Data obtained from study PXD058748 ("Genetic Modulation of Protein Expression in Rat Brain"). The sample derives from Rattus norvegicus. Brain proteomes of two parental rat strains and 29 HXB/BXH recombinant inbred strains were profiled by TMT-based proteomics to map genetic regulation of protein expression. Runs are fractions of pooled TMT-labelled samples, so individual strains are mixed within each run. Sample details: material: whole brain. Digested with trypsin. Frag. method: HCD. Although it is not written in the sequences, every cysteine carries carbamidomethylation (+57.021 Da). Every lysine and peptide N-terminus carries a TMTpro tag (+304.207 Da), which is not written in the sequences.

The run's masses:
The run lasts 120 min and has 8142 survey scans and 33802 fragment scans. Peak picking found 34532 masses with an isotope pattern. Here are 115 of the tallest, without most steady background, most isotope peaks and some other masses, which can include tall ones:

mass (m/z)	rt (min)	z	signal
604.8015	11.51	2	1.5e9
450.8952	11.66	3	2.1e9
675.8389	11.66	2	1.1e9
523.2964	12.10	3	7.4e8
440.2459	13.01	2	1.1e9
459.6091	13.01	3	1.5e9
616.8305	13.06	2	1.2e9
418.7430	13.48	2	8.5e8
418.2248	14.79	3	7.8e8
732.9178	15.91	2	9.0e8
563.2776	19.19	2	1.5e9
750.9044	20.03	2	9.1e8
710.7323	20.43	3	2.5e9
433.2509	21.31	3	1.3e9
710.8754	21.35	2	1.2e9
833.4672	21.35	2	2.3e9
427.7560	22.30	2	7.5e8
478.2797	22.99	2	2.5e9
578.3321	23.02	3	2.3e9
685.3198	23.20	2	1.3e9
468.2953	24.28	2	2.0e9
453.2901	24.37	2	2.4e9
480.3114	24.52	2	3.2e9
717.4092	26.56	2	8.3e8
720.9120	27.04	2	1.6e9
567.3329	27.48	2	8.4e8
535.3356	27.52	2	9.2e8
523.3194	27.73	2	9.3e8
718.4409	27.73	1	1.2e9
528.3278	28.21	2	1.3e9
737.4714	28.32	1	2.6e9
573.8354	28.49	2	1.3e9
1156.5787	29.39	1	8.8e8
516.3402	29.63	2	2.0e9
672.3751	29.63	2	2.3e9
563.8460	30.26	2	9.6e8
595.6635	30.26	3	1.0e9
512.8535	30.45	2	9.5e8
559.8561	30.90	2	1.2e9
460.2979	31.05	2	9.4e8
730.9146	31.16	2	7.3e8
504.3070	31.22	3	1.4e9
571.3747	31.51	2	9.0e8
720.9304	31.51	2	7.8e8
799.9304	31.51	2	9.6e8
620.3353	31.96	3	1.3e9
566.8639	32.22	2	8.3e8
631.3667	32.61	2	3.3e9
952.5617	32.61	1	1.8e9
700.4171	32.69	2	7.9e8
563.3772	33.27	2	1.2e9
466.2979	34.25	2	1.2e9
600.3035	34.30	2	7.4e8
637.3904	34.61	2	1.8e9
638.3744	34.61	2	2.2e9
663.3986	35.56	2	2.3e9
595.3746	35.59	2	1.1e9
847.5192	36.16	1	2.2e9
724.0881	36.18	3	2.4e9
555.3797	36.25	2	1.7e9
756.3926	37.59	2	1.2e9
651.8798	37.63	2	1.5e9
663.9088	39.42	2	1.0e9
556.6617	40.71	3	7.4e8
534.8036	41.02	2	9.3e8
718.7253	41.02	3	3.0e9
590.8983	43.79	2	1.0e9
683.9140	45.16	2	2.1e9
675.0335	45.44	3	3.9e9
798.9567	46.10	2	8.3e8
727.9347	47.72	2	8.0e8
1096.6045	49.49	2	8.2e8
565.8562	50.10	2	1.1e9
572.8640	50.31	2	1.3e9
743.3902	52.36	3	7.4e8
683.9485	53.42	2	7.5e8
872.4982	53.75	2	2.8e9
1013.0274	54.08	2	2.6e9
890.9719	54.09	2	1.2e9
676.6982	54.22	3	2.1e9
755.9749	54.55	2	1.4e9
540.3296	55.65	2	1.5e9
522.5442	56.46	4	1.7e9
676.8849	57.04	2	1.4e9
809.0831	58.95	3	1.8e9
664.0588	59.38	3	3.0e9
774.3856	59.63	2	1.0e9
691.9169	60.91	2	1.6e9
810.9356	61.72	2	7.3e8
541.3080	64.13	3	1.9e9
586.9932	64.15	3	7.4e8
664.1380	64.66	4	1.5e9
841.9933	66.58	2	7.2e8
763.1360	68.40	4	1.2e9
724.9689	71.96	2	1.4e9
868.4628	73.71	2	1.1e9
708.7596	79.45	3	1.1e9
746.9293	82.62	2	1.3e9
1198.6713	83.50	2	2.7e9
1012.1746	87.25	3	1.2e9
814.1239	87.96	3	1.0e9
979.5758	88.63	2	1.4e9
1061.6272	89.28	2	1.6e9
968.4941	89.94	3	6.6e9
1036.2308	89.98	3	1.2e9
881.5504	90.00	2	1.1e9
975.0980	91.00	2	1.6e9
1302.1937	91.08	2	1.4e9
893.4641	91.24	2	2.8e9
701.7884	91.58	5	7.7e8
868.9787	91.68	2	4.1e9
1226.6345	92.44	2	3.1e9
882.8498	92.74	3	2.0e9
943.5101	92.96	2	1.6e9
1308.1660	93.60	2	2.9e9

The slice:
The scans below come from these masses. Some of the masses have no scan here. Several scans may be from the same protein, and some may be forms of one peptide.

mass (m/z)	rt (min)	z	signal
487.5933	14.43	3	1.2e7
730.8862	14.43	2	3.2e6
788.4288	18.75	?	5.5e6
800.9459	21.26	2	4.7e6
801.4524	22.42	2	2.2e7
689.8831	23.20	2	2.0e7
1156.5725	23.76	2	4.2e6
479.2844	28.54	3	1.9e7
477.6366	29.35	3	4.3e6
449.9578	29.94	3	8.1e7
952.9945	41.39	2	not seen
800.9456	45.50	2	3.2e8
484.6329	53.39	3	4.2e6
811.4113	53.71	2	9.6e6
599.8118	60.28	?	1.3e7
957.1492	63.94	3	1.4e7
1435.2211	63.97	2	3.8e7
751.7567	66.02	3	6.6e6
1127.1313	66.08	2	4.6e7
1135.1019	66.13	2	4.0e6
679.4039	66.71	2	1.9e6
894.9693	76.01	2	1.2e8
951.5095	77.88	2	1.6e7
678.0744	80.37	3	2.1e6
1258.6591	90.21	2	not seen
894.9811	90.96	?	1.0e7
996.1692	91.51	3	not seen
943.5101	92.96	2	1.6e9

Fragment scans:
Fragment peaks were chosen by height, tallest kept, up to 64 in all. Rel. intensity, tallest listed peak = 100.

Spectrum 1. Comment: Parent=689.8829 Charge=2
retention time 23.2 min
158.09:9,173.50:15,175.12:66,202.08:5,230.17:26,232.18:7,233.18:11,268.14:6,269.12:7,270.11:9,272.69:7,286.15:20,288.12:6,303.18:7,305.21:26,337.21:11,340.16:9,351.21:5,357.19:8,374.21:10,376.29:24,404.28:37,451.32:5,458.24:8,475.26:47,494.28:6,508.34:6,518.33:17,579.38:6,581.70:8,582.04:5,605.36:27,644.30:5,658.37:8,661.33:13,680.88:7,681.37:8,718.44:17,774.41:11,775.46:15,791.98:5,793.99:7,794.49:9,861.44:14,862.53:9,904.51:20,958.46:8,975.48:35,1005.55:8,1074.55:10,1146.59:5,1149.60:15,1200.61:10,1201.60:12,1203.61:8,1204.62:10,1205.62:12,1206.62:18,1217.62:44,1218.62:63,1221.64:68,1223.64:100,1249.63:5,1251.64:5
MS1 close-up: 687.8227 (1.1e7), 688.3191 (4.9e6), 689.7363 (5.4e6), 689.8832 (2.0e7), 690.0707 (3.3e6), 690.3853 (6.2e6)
Peak annotations: 175.12 (y1), 303.18 (y2), 374.21 (y3), 475.26 (y4), 661.33 (y6), 774.41 (y7), 861.44 (y8), 975.48 (y9), 404.28 (b1), 518.33 (b2), 605.36 (b3), 718.44 (b4), 775.46 (b5), 904.51 (b6), 1005.55 (b7), 158.09 (y1-17), 286.15 (y2-17), 357.19 (y3-17), 458.24 (y4-17), 644.30 (y6-17), 958.46 (y9-17), 376.29 (a1), 680.88 (precursor-18^2), 681.37 (precursor-17^2), 202.08 (internal NS), 270.11 (internal GET-18), 288.12 (internal GET), 305.21 (tag ion)
Likeliest peptide: VNSLGETAQR - very high, 99%
Source protein: Spectrin alpha chain, non-erythrocytic 1 (Sptan1, P16086)

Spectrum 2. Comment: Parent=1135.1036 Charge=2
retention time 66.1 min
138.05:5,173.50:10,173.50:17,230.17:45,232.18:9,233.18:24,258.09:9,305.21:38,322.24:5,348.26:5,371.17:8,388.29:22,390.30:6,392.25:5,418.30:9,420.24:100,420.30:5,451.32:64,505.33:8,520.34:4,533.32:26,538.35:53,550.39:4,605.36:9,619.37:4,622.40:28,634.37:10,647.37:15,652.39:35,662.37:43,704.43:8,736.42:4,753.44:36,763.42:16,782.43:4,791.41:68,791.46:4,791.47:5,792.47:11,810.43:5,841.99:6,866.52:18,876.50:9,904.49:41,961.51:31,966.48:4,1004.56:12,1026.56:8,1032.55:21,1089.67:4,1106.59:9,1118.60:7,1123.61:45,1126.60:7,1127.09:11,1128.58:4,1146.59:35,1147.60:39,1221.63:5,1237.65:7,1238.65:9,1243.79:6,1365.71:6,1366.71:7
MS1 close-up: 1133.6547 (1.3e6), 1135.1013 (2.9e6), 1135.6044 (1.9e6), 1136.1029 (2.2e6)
Peak annotations: 451.32 (y1), 538.35 (y2), 652.39 (y3), 753.44 (y4), 866.52 (y5), 1026.56 (y6), 1123.61 (y7), 1237.65 (y8), 1365.71 (y10), 420.24 (b1), 533.32 (b2), 662.37 (b3), 791.41 (b4), 904.49 (b5), 961.51 (b6), 1032.55 (b7), 1146.59 (b8), 520.34 (y2-18), 736.42 (y4-17), 1106.59 (y7-17), 1128.58 (b8-18), 392.25 (a1), 505.33 (a2), 634.37 (a3), 763.42 (a4), 876.50 (a5), 1004.56 (a7), 1118.60 (a8), 258.09 (internal PC), 371.17 (internal PCL), 305.21 (tag ion), 1147.60 (b8+i), 1238.65 (y8+i), 1366.71 (y10+i)
Likeliest peptide: DLEELGANPCLTNSK - very high, 99%
Source protein: Dual E2 ubiquitin-conjugating enzyme/E3 ubiquitin-protein ligase BIRC6 (Birc6, A0A0G2JZ53)

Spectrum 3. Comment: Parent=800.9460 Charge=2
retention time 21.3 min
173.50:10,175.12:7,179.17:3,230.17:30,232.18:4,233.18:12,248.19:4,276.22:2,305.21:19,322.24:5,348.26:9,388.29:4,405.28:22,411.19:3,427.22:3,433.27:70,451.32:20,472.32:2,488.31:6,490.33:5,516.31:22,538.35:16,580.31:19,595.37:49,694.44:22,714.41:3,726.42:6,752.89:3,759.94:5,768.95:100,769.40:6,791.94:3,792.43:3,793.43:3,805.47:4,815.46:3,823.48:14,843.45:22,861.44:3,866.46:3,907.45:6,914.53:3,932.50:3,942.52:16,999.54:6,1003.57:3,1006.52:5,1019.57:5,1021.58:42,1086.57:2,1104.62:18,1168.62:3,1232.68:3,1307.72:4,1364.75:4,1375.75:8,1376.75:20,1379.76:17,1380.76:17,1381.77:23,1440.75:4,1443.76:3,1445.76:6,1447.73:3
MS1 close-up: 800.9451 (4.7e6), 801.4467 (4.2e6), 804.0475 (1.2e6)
Peak annotations: 451.32 (y1), 538.35 (y2), 595.37 (y3), 694.44 (y4), 823.48 (y5), 1021.58 (y7), 1168.62 (y8), 433.27 (b1), 580.31 (b2), 907.45 (b5), 1006.52 (b6), 805.47 (y5-18), 1003.57 (y7-18), 1104.62 (y8-64), 516.31 (b2-64), 714.41 (b4-64), 843.45 (b5-64), 942.52 (b6-64), 999.54 (b7-64), 1086.57 (b8-64), 405.28 (a1), 768.95 (precursor-64^2), 791.94 (precursor-18^2), 792.43 (precursor-17^2), 427.22 (internal PTEV), 305.21 (tag ion)
Likeliest peptide: QM[+15.9949]PTEVGSK - very high, 99%
Source protein: FUN14 domain-containing protein 2 (Fundc2, A0ABK0L7N0)

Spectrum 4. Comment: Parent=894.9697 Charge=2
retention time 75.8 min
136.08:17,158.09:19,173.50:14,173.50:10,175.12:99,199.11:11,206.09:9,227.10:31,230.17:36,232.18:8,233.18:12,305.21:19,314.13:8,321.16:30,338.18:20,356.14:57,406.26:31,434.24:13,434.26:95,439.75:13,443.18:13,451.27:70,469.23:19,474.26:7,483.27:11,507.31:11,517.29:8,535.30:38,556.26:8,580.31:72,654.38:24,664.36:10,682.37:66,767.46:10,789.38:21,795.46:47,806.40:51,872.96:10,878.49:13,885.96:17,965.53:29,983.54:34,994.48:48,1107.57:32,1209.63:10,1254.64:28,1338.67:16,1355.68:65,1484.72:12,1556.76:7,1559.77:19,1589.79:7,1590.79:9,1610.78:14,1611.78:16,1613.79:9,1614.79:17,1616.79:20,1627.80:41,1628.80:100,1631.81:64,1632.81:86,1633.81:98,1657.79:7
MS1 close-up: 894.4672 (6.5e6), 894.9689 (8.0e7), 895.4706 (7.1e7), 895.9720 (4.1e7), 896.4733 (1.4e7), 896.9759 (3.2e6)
Peak annotations: 175.12 (y1), 338.18 (y2), 451.27 (y3), 580.31 (y4), 806.40 (y6), 994.48 (y8), 1107.57 (y9), 1254.64 (y10), 1355.68 (y11), 434.26 (b1), 535.30 (b2), 682.37 (b3), 795.46 (b4), 983.54 (b6), 1209.63 (b8), 1338.67 (b9), 158.09 (y1-17), 321.16 (y2-17), 434.24 (y3-17), 789.38 (y6-17), 517.29 (b2-18), 664.36 (b3-18), 878.49 (b5-18), 965.53 (b6-18), 406.26 (a1), 507.31 (a2), 654.38 (a3), 767.46 (a4), 885.96 (precursor-18^2), 199.11 (internal PE-28), 227.10 (internal PE), 314.13 (internal SPE), 356.14 (internal PEE), 443.18 (internal SPEE), 469.23 (internal PEEL), 136.08 (imm. Y), 305.21 (tag ion)
Likeliest peptide: ETFLTSPEELYR - very high, 99%
Source protein: Activator of 90 kDa heat shock protein ATPase homolog 1 (Ahsa1, M0R811)

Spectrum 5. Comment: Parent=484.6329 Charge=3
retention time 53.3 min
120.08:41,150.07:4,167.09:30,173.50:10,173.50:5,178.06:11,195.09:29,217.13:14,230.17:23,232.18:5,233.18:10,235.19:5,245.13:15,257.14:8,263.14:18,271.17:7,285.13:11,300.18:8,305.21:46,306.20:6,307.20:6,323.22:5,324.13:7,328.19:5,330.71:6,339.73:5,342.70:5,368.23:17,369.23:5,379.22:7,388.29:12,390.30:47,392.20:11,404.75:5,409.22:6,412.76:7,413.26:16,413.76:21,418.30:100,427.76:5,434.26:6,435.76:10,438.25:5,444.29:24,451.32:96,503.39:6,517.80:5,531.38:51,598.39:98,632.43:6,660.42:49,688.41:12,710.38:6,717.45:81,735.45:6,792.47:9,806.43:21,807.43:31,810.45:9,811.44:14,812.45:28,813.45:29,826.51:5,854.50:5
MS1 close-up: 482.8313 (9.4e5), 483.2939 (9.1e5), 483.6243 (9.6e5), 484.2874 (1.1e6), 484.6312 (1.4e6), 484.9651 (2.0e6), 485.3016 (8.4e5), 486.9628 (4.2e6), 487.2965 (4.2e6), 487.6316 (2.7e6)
Peak annotations: 451.32 (y1), 598.39 (y2), 735.45 (y3), 368.23 (y3^2), 517.80 (y6^2), 418.30 (b1), 531.38 (b2), 717.45 (b4), 854.50 (b5), 427.76 (b5^2), 390.30 (a1), 503.39 (a2), 826.51 (a5), 257.14 (internal HF-28), 285.13 (internal HF), 324.13 (internal ADH), 120.08 (imm. F), 305.21 (tag ion)
Likeliest peptide: IIADHFK - high, 95%
Source protein: Protein ZIP4 homolog (Tex11, A0A9K3Y772)

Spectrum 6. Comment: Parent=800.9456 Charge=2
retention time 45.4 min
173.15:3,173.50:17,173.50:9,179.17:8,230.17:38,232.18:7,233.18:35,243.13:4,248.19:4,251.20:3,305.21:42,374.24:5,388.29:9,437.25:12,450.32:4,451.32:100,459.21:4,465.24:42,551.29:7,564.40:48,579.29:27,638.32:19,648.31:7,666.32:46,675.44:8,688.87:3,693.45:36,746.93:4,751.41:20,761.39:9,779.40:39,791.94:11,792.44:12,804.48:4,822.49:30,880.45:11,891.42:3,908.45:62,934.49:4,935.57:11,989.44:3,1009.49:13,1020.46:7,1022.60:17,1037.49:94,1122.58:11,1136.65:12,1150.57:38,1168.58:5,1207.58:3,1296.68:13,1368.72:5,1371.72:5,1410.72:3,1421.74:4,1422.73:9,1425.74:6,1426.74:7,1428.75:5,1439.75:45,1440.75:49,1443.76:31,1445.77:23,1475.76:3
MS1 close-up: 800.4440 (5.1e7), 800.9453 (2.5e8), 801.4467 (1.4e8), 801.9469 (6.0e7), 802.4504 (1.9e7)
Peak annotations: 451.32 (y1), 564.40 (y2), 693.45 (y3), 822.49 (y4), 935.57 (y5), 1022.60 (y6), 1136.65 (y7), 465.24 (b1), 579.29 (b2), 666.32 (b3), 779.40 (b4), 908.45 (b5), 1037.49 (b6), 1150.57 (b7), 675.44 (y3-18), 804.48 (y4-18), 648.31 (b3-18), 761.39 (b4-18), 891.42 (b5-17), 1020.46 (b6-17), 437.25 (a1), 551.29 (a2), 638.32 (a3), 751.41 (a4), 880.45 (a5), 1009.49 (a6), 1122.58 (a7), 791.94 (precursor-18^2), 792.44 (precursor-17^2), 243.13 (internal LE), 459.21 (internal SLEE), 305.21 (tag ion)
Likeliest peptide: CNSLEEIK - very high, 99%
Source protein: Spectrin alpha chain, non-erythrocytic 1 (Sptan1, P16086)

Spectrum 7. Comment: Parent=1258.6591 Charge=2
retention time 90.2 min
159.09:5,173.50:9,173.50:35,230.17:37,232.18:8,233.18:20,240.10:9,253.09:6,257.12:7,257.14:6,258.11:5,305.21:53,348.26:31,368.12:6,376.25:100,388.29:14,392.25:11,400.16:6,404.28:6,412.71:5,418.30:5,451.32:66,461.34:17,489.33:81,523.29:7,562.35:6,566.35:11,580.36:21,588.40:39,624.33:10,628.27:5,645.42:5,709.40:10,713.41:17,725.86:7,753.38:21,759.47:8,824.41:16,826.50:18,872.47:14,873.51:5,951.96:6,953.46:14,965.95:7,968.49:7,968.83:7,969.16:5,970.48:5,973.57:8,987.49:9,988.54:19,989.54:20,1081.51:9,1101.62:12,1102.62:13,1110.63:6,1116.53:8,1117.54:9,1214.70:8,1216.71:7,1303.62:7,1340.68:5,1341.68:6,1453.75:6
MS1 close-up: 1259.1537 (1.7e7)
Peak annotations: 451.32 (y1), 580.36 (y2), 709.40 (y3), 872.47 (y4), 987.49 (y5), 1116.53 (y6), 376.25 (b1), 489.33 (b2), 588.40 (b3), 645.42 (b4), 759.47 (b5), 873.51 (b6), 988.54 (b7), 1101.62 (b8), 1214.70 (b9), 562.35 (y2-18), 348.26 (a1), 461.34 (a2), 159.09 (imm. W), 305.21 (tag ion), 989.54 (b7+i), 1102.62 (b8+i), 1117.54 (y6+i)
Likeliest peptide: AIVGNNDLLWEDYEEK - very high, 99%
Source protein: Bridging integrator 2 (Bin2, Q68FR2)

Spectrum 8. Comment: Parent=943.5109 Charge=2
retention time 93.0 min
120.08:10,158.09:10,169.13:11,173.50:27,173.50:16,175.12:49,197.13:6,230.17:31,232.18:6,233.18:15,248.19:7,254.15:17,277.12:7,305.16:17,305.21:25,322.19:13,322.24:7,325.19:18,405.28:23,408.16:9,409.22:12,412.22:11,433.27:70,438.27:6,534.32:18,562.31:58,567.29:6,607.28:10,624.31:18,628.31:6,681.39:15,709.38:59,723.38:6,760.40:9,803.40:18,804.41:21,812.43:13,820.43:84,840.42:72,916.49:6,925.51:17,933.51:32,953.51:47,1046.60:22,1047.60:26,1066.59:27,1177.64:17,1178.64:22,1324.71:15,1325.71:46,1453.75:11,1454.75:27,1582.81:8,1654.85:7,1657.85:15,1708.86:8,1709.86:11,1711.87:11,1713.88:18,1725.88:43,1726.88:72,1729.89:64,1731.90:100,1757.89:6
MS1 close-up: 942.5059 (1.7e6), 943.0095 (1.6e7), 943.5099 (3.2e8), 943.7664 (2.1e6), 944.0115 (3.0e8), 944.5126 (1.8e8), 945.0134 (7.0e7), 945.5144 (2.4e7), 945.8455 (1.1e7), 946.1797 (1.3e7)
Peak annotations: 175.12 (y1), 322.19 (y2), 409.22 (y3), 567.29 (y5), 624.31 (y6), 723.38 (y7), 820.43 (y8), 933.51 (y9), 1046.60 (y10), 1177.64 (y11), 1324.71 (y12), 1453.75 (y13), 433.27 (b1), 562.31 (b2), 709.38 (b3), 840.42 (b4), 953.51 (b5), 1066.59 (b6), 158.09 (y1-17), 305.16 (y2-17), 607.28 (y6-17), 803.40 (y8-17), 916.49 (y9-17), 405.28 (a1), 534.32 (a2), 681.39 (a3), 812.43 (a4), 925.51 (a5), 169.13 (internal PV-28), 197.13 (internal PV), 254.15 (internal PVG), 277.12 (internal EF), 325.19 (internal PVGA), 408.16 (internal EFM), 412.22 (internal PVGAS), 120.08 (imm. F), 305.21 (tag ion), 1047.60 (y10+i), 1178.64 (y11+i)
Likeliest peptide: QEFMILPVGASSFR - very high, 99%
Source protein: Alpha-enolase (Eno1, P04764)

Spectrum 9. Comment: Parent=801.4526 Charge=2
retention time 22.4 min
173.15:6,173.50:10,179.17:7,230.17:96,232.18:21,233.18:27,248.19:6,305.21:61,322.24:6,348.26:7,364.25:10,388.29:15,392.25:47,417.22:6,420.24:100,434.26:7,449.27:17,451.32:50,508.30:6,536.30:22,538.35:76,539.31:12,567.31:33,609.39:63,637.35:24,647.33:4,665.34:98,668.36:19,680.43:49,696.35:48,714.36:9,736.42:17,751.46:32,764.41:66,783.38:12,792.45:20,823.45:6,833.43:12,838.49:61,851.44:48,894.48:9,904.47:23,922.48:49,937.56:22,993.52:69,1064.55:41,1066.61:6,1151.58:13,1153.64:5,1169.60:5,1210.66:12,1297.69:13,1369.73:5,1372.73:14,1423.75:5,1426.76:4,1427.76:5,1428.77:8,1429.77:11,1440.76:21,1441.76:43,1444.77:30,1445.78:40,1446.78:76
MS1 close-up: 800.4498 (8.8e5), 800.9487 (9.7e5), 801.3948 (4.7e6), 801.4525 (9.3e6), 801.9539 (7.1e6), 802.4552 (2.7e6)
Peak annotations: 451.32 (y1), 538.35 (y2), 609.39 (y3), 680.43 (y4), 751.46 (y5), 838.49 (y6), 937.56 (y7), 1066.61 (y8), 1153.64 (y9), 1210.66 (y10), 392.25 (b1), 449.27 (b2), 536.30 (b3), 665.34 (b4), 764.41 (b5), 851.44 (b6), 922.48 (b7), 993.52 (b8), 1064.55 (b9), 1151.58 (b10), 647.33 (b4-18), 833.43 (b6-18), 904.47 (b7-18), 364.25 (a1), 508.30 (a3), 637.35 (a4), 736.42 (a5), 823.45 (a6), 894.48 (a7), 792.45 (precursor-18^2), 305.21 (tag ion)
Likeliest peptide: SGSEVSAAASK - very high, 99%
Source protein: IQ motif and SEC7 domain-containing protein 3 (Iqsec3, Q76M68)

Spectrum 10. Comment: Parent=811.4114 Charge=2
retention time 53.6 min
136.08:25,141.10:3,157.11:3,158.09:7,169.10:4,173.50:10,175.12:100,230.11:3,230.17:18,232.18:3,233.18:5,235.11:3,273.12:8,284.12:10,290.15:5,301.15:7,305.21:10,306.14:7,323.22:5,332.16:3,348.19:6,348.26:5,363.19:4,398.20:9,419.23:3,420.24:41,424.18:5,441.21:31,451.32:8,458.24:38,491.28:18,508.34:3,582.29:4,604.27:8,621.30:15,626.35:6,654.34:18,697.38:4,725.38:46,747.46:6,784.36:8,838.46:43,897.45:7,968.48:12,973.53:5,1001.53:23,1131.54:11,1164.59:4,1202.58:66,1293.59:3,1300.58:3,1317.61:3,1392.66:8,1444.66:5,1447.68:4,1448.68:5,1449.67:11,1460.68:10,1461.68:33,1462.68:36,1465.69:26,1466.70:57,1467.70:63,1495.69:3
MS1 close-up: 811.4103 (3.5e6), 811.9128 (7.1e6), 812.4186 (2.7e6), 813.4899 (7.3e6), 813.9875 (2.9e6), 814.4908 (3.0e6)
Peak annotations: 175.12 (y1), 290.15 (y2), 458.24 (y4), 621.30 (y5), 784.36 (y6), 897.45 (y7), 968.48 (y8), 1131.54 (y9), 1202.58 (y10), 420.24 (b1), 491.28 (b2), 654.34 (b3), 725.38 (b4), 838.46 (b5), 1001.53 (b6), 1164.59 (b7), 157.11 (y1-18), 158.09 (y1-17), 273.12 (y2-17), 441.21 (y4-17), 604.27 (y5-17), 626.35 (a3), 697.38 (a4), 973.53 (a6), 141.10 (internal PA-28), 169.10 (internal PA), 235.11 (internal AY), 284.12 (internal PAD), 306.14 (internal AYA), 332.16 (internal YPA), 348.19 (internal YAL), 419.23 (internal AYAL), 424.18 (internal YYP), 136.08 (imm. Y), 305.21 (tag ion)
Likeliest peptide: DAYALYYPADR - very high, 99%
Source protein: Pituitary adenylate cyclase-activating polypeptide (Adcyap1, P13589)

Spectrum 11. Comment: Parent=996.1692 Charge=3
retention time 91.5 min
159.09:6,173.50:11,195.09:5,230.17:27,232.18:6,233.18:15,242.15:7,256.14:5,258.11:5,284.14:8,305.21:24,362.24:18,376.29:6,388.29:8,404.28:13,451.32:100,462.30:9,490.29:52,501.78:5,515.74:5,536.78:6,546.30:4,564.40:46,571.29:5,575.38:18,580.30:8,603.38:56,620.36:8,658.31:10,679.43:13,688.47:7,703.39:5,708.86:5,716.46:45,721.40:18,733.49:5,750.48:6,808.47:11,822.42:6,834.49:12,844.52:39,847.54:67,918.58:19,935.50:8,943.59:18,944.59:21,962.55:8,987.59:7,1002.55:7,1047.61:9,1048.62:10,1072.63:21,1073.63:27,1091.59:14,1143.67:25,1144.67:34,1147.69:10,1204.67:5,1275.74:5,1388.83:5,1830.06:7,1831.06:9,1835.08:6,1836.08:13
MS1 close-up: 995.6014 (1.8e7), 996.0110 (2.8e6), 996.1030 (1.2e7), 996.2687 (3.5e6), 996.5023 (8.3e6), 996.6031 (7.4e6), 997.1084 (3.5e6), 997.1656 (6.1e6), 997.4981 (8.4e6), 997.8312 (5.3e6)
Peak annotations: 451.32 (y1), 564.40 (y2), 679.43 (y3), 808.47 (y4), 1002.55 (y6), 501.78 (y6^2), 404.28 (b1), 620.36 (b3), 721.40 (b4), 834.49 (b5), 962.55 (b6), 1091.59 (b7), 1204.67 (b8), 703.39 (b4-18), 376.29 (a1), 159.09 (imm. W), 305.21 (tag ion)
Likeliest peptide: VSETLQEIYNSDWDGHEDLK - very high, 99%
Source protein: Bridging integrator 2 (Bin2, Q68FR2)
Likely also present: GQIIQVEAPWIK/2 at m/z 995.60, with 490.29 (b2), 603.38 (b3), 716.46 (b4), 750.48 (y3), 844.52 (b5), 847.54 (y4), 918.58 (y5), 943.59 (b6), 1047.61 (y6), 1072.63 (b7), 1143.67 (b8)

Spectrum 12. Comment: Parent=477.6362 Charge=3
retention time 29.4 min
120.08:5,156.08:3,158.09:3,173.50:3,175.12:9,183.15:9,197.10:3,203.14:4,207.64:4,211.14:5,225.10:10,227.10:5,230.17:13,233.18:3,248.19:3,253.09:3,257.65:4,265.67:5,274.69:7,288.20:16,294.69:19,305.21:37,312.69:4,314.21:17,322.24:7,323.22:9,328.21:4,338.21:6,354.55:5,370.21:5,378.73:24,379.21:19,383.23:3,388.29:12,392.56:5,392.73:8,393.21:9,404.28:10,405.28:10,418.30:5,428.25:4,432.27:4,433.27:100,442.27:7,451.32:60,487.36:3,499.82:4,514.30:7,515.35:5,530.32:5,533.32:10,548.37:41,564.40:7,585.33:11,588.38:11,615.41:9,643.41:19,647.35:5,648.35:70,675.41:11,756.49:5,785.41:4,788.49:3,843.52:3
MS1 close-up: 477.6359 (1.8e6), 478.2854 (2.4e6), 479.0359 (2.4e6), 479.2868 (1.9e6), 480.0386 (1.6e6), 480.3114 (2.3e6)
Peak annotations: 451.32 (y1), 588.38 (y2), 294.69 (y2^2), 675.41 (y3), 338.21 (y3^2), 788.49 (y4), 499.82 (y6^2), 433.27 (b1), 530.32 (b2), 643.41 (b3), 756.49 (b4), 843.52 (b5), 405.28 (a1), 615.41 (a3), 305.21 (tag ion)
Likeliest peptide: QPLLSHK - very high, 99%
Source protein: Solute carrier family 22 member 23 (Slc22a23, Q9QZG1)

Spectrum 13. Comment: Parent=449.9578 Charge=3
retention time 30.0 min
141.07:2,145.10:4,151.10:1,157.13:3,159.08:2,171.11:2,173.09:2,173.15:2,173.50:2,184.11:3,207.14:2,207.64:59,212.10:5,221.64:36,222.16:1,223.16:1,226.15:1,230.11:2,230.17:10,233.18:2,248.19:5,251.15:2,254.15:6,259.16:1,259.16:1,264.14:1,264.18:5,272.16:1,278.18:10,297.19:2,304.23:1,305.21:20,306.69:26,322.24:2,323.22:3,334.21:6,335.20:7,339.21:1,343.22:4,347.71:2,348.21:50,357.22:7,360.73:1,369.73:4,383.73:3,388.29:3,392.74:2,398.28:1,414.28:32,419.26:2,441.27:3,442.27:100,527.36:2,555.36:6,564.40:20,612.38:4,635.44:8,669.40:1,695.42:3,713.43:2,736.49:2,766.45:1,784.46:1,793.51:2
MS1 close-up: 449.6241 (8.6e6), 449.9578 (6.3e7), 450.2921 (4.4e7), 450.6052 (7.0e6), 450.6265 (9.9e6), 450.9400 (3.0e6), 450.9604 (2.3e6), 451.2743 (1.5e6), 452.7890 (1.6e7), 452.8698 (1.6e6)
Peak annotations: 564.40 (y2), 635.44 (y3), 736.49 (y4), 793.51 (y5), 442.27 (b1), 221.64 (b1^2), 555.36 (b2), 278.18 (b2^2), 612.38 (b3), 306.69 (b3^2), 713.43 (b4), 357.22 (b4^2), 784.46 (b5), 392.74 (b5^2), 695.42 (b4-18), 348.21 (b4-18^2), 766.45 (b5-18), 383.73 (b5-18^2), 414.28 (a1), 527.36 (a2), 141.07 (internal GT-18), 145.10 (internal TA-28), 159.08 (internal GT), 171.11 (internal LG), 173.09 (internal TA), 212.10 (internal GTA-18), 230.11 (internal GTA), 254.15 (internal LGT-18), 272.16 (internal LGT), 305.21 (tag ion)
Likeliest peptide: HLGTAIK - low, 55%; or HLGATIK - very low, 5%; or something else - low, 40%

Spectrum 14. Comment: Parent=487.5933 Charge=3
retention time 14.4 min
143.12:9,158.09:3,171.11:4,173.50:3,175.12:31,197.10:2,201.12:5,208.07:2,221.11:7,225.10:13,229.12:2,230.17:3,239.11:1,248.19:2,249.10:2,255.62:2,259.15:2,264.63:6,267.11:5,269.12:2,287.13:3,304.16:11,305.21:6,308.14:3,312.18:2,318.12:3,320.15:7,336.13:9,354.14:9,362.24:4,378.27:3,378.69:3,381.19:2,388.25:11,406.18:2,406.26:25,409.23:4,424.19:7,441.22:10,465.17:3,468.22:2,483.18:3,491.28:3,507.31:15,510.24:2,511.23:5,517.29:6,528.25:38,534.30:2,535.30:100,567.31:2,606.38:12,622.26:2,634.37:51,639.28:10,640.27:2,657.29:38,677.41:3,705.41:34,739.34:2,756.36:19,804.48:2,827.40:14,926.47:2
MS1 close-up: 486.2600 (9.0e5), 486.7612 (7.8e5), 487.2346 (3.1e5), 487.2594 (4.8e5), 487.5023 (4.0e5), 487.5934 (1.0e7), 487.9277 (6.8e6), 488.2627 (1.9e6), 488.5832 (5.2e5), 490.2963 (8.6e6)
Peak annotations: 175.12 (y1), 304.16 (y2), 441.22 (y3), 221.11 (y3^2), 528.25 (y4), 264.63 (y4^2), 657.29 (y5), 756.36 (y6), 378.69 (y6^2), 827.40 (y7), 926.47 (y8), 406.26 (b1), 535.30 (b2), 634.37 (b3), 705.41 (b4), 804.48 (b5), 158.09 (y1-17), 287.13 (y2-17), 424.19 (y3-17), 510.24 (y4-18), 511.23 (y4-17), 255.62 (y4-18^2), 639.28 (y5-18), 640.27 (y5-17), 320.15 (y5-18^2), 739.34 (y6-17), 517.29 (b2-18), 378.27 (a1), 507.31 (a2), 606.38 (a3), 677.41 (a4), 143.12 (internal VA-28), 171.11 (internal VA), 197.10 (internal SH-28), 201.12 (internal EV-28), 225.10 (internal SH), 229.12 (internal EV), 239.11 (internal HE-28), 249.10 (internal HE-18), 267.11 (internal HE), 336.13 (internal ESH-18), 354.14 (internal ESH), 483.18 (internal ESHE), 305.21 (tag ion)
Likeliest peptide: TEVAVESHER - very high, 99%
Source protein: tRNA-dihydrouridine(47) synthase [NAD(P)(+)]-like (Dus3l, Q3KRC5)

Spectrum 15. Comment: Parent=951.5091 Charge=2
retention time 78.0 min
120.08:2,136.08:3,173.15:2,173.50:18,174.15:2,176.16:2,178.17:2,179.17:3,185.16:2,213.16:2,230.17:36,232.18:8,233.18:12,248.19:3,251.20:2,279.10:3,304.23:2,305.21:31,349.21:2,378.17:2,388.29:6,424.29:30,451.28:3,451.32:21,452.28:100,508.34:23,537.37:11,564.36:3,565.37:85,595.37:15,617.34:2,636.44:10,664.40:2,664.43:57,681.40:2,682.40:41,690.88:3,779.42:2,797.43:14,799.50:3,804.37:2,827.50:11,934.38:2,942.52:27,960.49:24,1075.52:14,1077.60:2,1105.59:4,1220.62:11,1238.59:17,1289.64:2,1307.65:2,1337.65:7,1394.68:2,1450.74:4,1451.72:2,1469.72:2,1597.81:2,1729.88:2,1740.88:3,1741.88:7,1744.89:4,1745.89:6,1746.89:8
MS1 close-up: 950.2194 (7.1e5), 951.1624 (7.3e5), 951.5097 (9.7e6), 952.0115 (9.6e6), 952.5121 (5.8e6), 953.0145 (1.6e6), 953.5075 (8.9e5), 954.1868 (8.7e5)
Peak annotations: 451.32 (y1), 508.34 (y2), 595.37 (y3), 682.40 (y4), 797.43 (y5), 960.49 (y6), 1075.52 (y7), 1238.59 (y8), 1337.65 (y9), 1450.74 (y10), 452.28 (b1), 565.37 (b2), 664.43 (b3), 827.50 (b4), 942.52 (b5), 1105.59 (b6), 1220.62 (b7), 1307.65 (b8), 1394.68 (b9), 664.40 (y4-18), 779.42 (y5-18), 1289.64 (b8-18), 424.29 (a1), 537.37 (a2), 636.44 (a3), 799.50 (a4), 1077.60 (a6), 185.16 (internal LV-28), 213.16 (internal LV), 279.10 (internal YD), 378.17 (internal VYD), 120.08 (imm. F), 136.08 (imm. Y), 305.21 (tag ion)
Likeliest peptide: FLVYDYDSSGK - very high, 99%
Source protein: a variant or close relative of Copine 4 (Cpne4, A0ABK0LVU1)

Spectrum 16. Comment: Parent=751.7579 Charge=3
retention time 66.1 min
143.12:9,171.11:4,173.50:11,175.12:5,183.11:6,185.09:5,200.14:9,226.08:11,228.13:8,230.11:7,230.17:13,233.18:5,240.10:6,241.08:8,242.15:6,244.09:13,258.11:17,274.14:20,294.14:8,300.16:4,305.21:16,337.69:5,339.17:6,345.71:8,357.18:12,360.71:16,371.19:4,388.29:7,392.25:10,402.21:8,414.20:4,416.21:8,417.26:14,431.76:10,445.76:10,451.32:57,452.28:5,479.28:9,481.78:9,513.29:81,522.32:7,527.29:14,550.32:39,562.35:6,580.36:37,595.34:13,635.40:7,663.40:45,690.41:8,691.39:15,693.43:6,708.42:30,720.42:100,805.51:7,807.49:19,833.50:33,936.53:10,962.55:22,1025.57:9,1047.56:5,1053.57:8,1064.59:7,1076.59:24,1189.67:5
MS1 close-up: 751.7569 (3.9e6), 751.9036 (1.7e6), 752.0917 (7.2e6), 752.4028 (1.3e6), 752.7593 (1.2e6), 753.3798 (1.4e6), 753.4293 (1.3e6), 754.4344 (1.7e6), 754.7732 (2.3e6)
Peak annotations: 451.32 (y1), 580.36 (y2), 708.42 (y3), 807.49 (y4), 936.53 (y5), 1064.59 (y6), 392.25 (b1), 479.28 (b2), 550.32 (b3), 663.40 (b4), 720.42 (b5), 833.50 (b6), 962.55 (b7), 1076.59 (b8), 1189.67 (b9), 562.35 (y2-18), 690.41 (y3-18), 691.39 (y3-17), 345.71 (y3-18^2), 1047.56 (y6-17), 522.32 (a3), 635.40 (a4), 805.51 (a6), 143.12 (internal IG-28), 171.11 (internal IG), 200.14 (internal NI-28), 226.08 (internal EN-18), 228.13 (internal NI), 230.11 (internal QE-28), 240.10 (internal QE-18), 242.15 (internal IQ), 244.09 (internal EN), 258.11 (internal QE), 300.16 (internal GIE), 339.17 (internal IEN-18), 357.18 (internal IEN), 371.19 (internal IQE), 414.20 (internal GIEN), 305.21 (tag ion)
Likeliest peptide: SSAIGIENIQEVQEK - very high, 99%
Source protein: Rap1 GTPase-activating protein (Rap1gap, A0A8I5ZN32)

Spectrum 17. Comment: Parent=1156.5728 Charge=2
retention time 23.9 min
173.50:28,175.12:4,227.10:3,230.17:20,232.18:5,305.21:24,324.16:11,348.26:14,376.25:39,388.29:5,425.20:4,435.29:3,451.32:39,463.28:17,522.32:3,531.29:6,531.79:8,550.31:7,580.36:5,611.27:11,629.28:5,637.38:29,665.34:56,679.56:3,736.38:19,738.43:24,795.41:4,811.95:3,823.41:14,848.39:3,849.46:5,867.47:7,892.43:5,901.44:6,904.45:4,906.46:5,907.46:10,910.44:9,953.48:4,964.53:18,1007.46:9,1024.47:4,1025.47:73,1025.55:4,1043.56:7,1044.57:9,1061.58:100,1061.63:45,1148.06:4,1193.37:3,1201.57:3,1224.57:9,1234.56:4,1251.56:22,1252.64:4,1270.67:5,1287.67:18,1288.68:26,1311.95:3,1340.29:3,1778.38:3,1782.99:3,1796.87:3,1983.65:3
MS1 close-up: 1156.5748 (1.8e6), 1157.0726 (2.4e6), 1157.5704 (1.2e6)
Peak annotations: 451.32 (y1), 580.36 (y2), 637.38 (y3), 738.43 (y4), 867.47 (y5), 964.53 (y6), 1061.58 (y7), 1287.67 (y9), 376.25 (b1), 463.28 (b2), 550.31 (b3), 665.34 (b4), 736.38 (b5), 823.41 (b6), 910.44 (b7), 1025.47 (b8), 1251.56 (b10), 849.46 (y5-18), 1043.56 (y7-18), 892.43 (b7-18), 1007.46 (b8-18), 348.26 (a1), 435.29 (a2), 522.32 (a3), 795.41 (a6), 1148.06 (precursor-17^2), 227.10 (internal PE), 324.16 (internal PEP), 425.20 (internal PPET), 611.27 (internal PPETGE), 305.21 (tag ion), 1044.57 (y7-18+i), 1288.68 (y9+i)
Likeliest peptide: ASSDASSDPEPPETGEK - very high, 99%
Source protein: Bridging integrator 2 (Bin2, Q68FR2)

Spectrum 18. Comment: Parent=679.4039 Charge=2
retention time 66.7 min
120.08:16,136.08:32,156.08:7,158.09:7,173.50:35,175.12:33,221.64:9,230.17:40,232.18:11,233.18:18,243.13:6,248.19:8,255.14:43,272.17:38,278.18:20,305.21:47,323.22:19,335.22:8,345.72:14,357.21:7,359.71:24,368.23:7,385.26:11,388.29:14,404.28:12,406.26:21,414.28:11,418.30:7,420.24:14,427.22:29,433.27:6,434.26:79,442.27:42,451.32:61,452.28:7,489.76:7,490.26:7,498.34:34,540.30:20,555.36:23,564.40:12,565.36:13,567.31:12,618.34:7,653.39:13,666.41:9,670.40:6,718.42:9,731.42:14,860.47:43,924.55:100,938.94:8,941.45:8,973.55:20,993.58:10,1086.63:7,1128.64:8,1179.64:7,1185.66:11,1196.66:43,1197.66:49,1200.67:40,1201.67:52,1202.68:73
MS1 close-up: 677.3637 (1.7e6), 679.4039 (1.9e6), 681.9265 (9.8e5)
Peak annotations: 175.12 (y1), 272.17 (y2), 385.26 (y3), 498.34 (y4), 924.55 (y8), 434.26 (b1), 618.34 (b3), 731.42 (b4), 860.47 (b5), 973.55 (b6), 1086.63 (b7), 158.09 (y1-17), 255.14 (y2-17), 368.23 (y3-17), 406.26 (a1), 670.40 (precursor-18^2), 427.22 (internal PSLE), 540.30 (internal PSLEI), 653.39 (internal PSLEIL), 305.21 (tag ion)
Likeliest peptide: EPSLEILPR - very high, 99%
Source protein: Histone deacetylase (Hdac5, A0A8I6G4R8)

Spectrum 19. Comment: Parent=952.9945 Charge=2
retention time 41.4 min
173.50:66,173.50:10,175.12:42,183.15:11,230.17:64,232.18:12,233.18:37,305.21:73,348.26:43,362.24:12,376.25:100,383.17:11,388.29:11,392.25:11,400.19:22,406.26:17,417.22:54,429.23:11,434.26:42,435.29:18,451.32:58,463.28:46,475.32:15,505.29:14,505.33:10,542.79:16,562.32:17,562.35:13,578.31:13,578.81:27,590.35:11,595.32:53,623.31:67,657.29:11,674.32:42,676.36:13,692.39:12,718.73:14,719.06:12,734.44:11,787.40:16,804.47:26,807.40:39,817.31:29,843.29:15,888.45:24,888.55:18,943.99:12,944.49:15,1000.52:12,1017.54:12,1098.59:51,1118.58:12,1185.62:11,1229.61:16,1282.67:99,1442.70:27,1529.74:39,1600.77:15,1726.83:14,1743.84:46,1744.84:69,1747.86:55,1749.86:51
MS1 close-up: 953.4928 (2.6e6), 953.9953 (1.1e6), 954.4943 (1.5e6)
Peak annotations: 175.12 (y1), 417.22 (y3), 674.32 (y6), 787.40 (y7), 888.45 (y8), 1098.59 (y10), 1185.62 (y11), 1282.67 (y12), 1442.70 (y13), 1529.74 (y14), 376.25 (b1), 463.28 (b2), 623.31 (b3), 807.40 (b5), 1017.54 (b7), 1118.58 (b8), 400.19 (y3-17), 657.29 (y6-17), 348.26 (a1), 435.29 (a2), 595.32 (a3), 943.99 (precursor-18^2), 944.49 (precursor-17^2), 305.21 (tag ion)
Likeliest peptide: ASCPSPLTIGAENQR - very high, 99%
Source protein: 5'-(N(7)-methylguanosine 5'-triphospho)-[mRNA] hydrolase (Dcp1a, D4AE80)

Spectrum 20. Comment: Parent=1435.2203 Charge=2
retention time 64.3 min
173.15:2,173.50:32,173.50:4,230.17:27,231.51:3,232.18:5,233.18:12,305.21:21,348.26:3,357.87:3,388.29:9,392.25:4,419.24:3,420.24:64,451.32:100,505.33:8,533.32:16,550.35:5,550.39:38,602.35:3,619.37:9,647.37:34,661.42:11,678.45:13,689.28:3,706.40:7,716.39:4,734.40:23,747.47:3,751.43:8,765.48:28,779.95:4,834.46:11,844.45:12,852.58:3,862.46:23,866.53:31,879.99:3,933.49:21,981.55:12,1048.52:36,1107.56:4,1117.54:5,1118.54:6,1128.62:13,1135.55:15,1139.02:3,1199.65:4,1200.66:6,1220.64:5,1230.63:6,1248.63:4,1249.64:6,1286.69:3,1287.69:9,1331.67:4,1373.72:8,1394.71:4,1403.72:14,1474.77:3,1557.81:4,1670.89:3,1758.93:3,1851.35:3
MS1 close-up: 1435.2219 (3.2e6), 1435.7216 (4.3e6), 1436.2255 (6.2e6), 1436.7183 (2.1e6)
Peak annotations: 451.32 (y1), 550.39 (y2), 678.45 (y3), 765.48 (y4), 866.53 (y5), 981.55 (y6), 1128.62 (y7), 1199.65 (y8), 1286.69 (y9), 1373.72 (y10), 1474.77 (y11), 420.24 (b1), 533.32 (b2), 647.37 (b3), 734.40 (b4), 862.46 (b5), 933.49 (b6), 1048.52 (b7), 1135.55 (b8), 1248.63 (b9), 661.42 (y3-17), 747.47 (y4-18), 1557.81 (y12-64), 1670.89 (y13-64), 716.39 (b4-18), 844.45 (b5-18), 1117.54 (b8-18), 1118.54 (b8-17), 1230.63 (b9-18), 1331.67 (b10-64), 392.25 (a1), 505.33 (a2), 619.37 (a3), 706.40 (a4), 834.46 (a5), 1107.56 (a8), 1220.64 (a9), 305.21 (tag ion), 1200.66 (y8+i)
Likeliest peptide: DLNSQADSLM[+15.9949]TSSAFDTSQVK - very high, 99%
Source protein: Spectrin alpha chain, non-erythrocytic 1 (Sptan1, P16086)

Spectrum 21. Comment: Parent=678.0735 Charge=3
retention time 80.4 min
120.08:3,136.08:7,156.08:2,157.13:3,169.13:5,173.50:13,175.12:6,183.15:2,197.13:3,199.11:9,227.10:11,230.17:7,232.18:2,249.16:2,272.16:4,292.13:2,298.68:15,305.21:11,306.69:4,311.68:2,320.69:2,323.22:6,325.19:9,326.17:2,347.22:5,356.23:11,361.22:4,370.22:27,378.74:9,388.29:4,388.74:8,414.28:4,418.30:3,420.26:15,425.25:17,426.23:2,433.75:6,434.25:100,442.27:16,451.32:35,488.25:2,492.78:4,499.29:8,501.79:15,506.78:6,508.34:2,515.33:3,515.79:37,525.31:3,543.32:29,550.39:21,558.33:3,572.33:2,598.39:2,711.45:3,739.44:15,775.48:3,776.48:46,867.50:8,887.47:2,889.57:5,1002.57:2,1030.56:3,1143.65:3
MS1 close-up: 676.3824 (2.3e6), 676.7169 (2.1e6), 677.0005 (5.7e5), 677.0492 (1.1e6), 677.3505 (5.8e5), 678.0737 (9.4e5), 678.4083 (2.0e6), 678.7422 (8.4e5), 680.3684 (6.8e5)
Peak annotations: 451.32 (y1), 550.39 (y2), 776.48 (y4), 388.74 (y4^2), 889.57 (y5), 442.27 (b1), 543.32 (b2), 272.16 (b2^2), 320.69 (b3^2), 739.44 (b4), 370.22 (b4^2), 867.50 (b5), 434.25 (b5^2), 1030.56 (b6), 515.79 (b6^2), 1143.65 (b7), 572.33 (b7^2), 525.31 (b2-18), 311.68 (b3-18^2), 361.22 (b4-18^2), 425.25 (b5-18^2), 506.78 (b6-18^2), 414.28 (a1), 515.33 (a2), 711.45 (a4), 1002.57 (a6), 169.13 (internal PV-28), 197.13 (internal PV), 199.11 (internal TP), 227.10 (internal PE), 292.13 (internal QY), 325.19 (internal PVQ), 326.17 (internal PEV), 426.23 (internal TPVQ), 488.25 (internal PVQY), 136.08 (imm. Y), 305.21 (tag ion)
Likeliest peptide: HTPVQYLLPEVK - very high, 99%
Source protein: protein-serine/threonine phosphatase (Ctdsp1, A0A8I6ACZ1)

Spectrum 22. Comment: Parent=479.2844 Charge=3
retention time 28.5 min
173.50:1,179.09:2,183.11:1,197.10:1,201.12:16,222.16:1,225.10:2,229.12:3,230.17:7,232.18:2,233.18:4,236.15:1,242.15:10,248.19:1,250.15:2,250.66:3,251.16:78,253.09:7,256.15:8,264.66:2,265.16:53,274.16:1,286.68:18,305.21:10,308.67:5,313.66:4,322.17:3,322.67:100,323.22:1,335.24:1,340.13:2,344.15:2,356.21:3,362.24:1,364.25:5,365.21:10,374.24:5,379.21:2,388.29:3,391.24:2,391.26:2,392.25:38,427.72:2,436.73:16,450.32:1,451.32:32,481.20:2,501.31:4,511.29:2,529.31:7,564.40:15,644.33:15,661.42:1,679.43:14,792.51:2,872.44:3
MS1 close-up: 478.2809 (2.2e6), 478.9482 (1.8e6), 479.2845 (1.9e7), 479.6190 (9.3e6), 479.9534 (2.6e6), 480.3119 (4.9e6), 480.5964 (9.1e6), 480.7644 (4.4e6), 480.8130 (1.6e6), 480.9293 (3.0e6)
Peak annotations: 451.32 (y1), 564.40 (y2), 679.43 (y3), 792.51 (y4), 392.25 (b1), 529.31 (b2), 265.16 (b2^2), 644.33 (b3), 322.67 (b3^2), 379.21 (b4^2), 872.44 (b5), 436.73 (b5^2), 661.42 (y3-18), 511.29 (b2-18), 256.15 (b2-18^2), 313.66 (b3-18^2), 427.72 (b5-18^2), 364.25 (a1), 501.31 (a2), 201.12 (internal DI-28), 225.10 (internal HD-28), 229.12 (internal DI), 253.09 (internal HD), 344.15 (internal DID), 481.20 (internal HDID), 305.21 (tag ion)
Likeliest peptide: SHDIDLK - very high, 99%
Source protein: Beta 3-glucosyltransferase (B3glct, A0ABK0LW29)

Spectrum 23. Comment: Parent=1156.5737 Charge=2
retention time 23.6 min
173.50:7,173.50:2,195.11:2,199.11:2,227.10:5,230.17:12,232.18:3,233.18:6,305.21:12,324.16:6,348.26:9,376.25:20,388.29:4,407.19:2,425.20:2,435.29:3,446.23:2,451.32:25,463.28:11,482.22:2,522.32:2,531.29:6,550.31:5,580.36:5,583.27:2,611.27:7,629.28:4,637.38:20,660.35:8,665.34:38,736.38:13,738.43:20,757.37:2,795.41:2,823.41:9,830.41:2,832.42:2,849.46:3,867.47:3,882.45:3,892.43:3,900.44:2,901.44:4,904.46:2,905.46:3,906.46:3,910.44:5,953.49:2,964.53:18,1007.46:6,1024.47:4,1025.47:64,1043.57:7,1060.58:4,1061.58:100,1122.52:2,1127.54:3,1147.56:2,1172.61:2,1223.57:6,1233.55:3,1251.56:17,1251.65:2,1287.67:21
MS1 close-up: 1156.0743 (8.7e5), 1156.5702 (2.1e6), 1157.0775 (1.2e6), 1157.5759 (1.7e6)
The same precursor as scan 17 and at about the same time. Recurring here: scan 17's y1, y2, y3, y4, y5, y6, y7 and y9.
Peak annotations: 451.32 (y1), 580.36 (y2), 637.38 (y3), 738.43 (y4), 867.47 (y5), 964.53 (y6), 1061.58 (y7), 1287.67 (y9), 376.25 (b1), 463.28 (b2), 550.31 (b3), 665.34 (b4), 736.38 (b5), 823.41 (b6), 910.44 (b7), 1025.47 (b8), 1122.52 (b9), 1251.56 (b10), 849.46 (y5-18), 1043.57 (y7-18), 1172.61 (y8-18), 892.43 (b7-18), 1007.46 (b8-18), 1233.55 (b10-18), 348.26 (a1), 435.29 (a2), 522.32 (a3), 795.41 (a6), 882.45 (a7), 1223.57 (a10), 1147.56 (precursor-18^2), 195.11 (internal PP), 199.11 (internal PE-28), 227.10 (internal PE), 324.16 (internal PEP), 425.20 (internal PPET), 482.22 (internal PPETG), 611.27 (internal PPETGE), 305.21 (tag ion)
Likeliest peptide: ASSDASSDPEPPETGEK - very high, 99%
Source protein: Bridging integrator 2 (Bin2, Q68FR2)

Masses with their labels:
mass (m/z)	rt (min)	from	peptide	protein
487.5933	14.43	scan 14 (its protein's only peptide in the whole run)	TEVAVESHER	Dus3l (rests on one peptide)
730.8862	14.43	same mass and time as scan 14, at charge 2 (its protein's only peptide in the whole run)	TEVAVESHER	Dus3l (rests on one peptide)
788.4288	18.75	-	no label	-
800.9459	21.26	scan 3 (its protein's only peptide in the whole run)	QM[+15.9949]PTEVGSK	Fundc2 (rests on one peptide)
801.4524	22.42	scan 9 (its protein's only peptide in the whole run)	SGSEVSAAASK	Iqsec3 (rests on one peptide)
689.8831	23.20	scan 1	VNSLGETAQR	Sptan1
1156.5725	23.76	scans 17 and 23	ASSDASSDPEPPETGEK	Bin2
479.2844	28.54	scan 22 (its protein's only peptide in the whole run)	SHDIDLK	B3glct (rests on one peptide)
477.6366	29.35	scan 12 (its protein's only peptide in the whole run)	QPLLSHK	Slc22a23 (rests on one peptide)
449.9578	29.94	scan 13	HLGTAIK (uncertain)	-
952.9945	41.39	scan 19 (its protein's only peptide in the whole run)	ASCPSPLTIGAENQR	Dcp1a (rests on one peptide)
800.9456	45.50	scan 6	CNSLEEIK	Sptan1
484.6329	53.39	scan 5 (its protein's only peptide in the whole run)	IIADHFK	Tex11 (rests on one peptide)
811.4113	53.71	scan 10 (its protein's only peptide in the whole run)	DAYALYYPADR	Adcyap1 (rests on one peptide)
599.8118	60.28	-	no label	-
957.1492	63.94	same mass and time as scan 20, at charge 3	DLNSQADSLM[+15.9949]TSSAFDTSQVK	Sptan1
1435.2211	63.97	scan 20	DLNSQADSLM[+15.9949]TSSAFDTSQVK	Sptan1
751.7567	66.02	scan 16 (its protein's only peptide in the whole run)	SSAIGIENIQEVQEK	Rap1gap (rests on one peptide)
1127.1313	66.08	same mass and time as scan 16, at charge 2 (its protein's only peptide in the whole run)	SSAIGIENIQEVQEK	Rap1gap (rests on one peptide)
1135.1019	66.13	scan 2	DLEELGANPCLTNSK	Birc6
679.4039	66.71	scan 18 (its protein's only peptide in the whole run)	EPSLEILPR	Hdac5 (rests on one peptide)
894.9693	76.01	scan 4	ETFLTSPEELYR	Ahsa1
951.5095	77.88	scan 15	FLVYDYDSSGK	a variant or close relative of Cpne4
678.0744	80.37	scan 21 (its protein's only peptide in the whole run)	HTPVQYLLPEVK	Ctdsp1 (rests on one peptide)
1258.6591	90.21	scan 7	AIVGNNDLLWEDYEEK	Bin2
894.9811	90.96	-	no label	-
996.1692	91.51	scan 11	VSETLQEIYNSDWDGHEDLK	Bin2
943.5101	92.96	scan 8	QEFMILPVGASSFR	Eno1

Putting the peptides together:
- Scans 1, 6 and 20: 3 peptides of Spectrin alpha chain, non-erythrocytic 1 (Sptan1, P16086). These scans cover residues 1289-1298, 1716-1736 and 2120-2127 of its 2472 residues.
- Scans 7, 11, 17 and 23: 3 peptides of Bridging integrator 2 (Bin2, Q68FR2). These scans cover residues 81-116 and 460-476 of its 507 residues.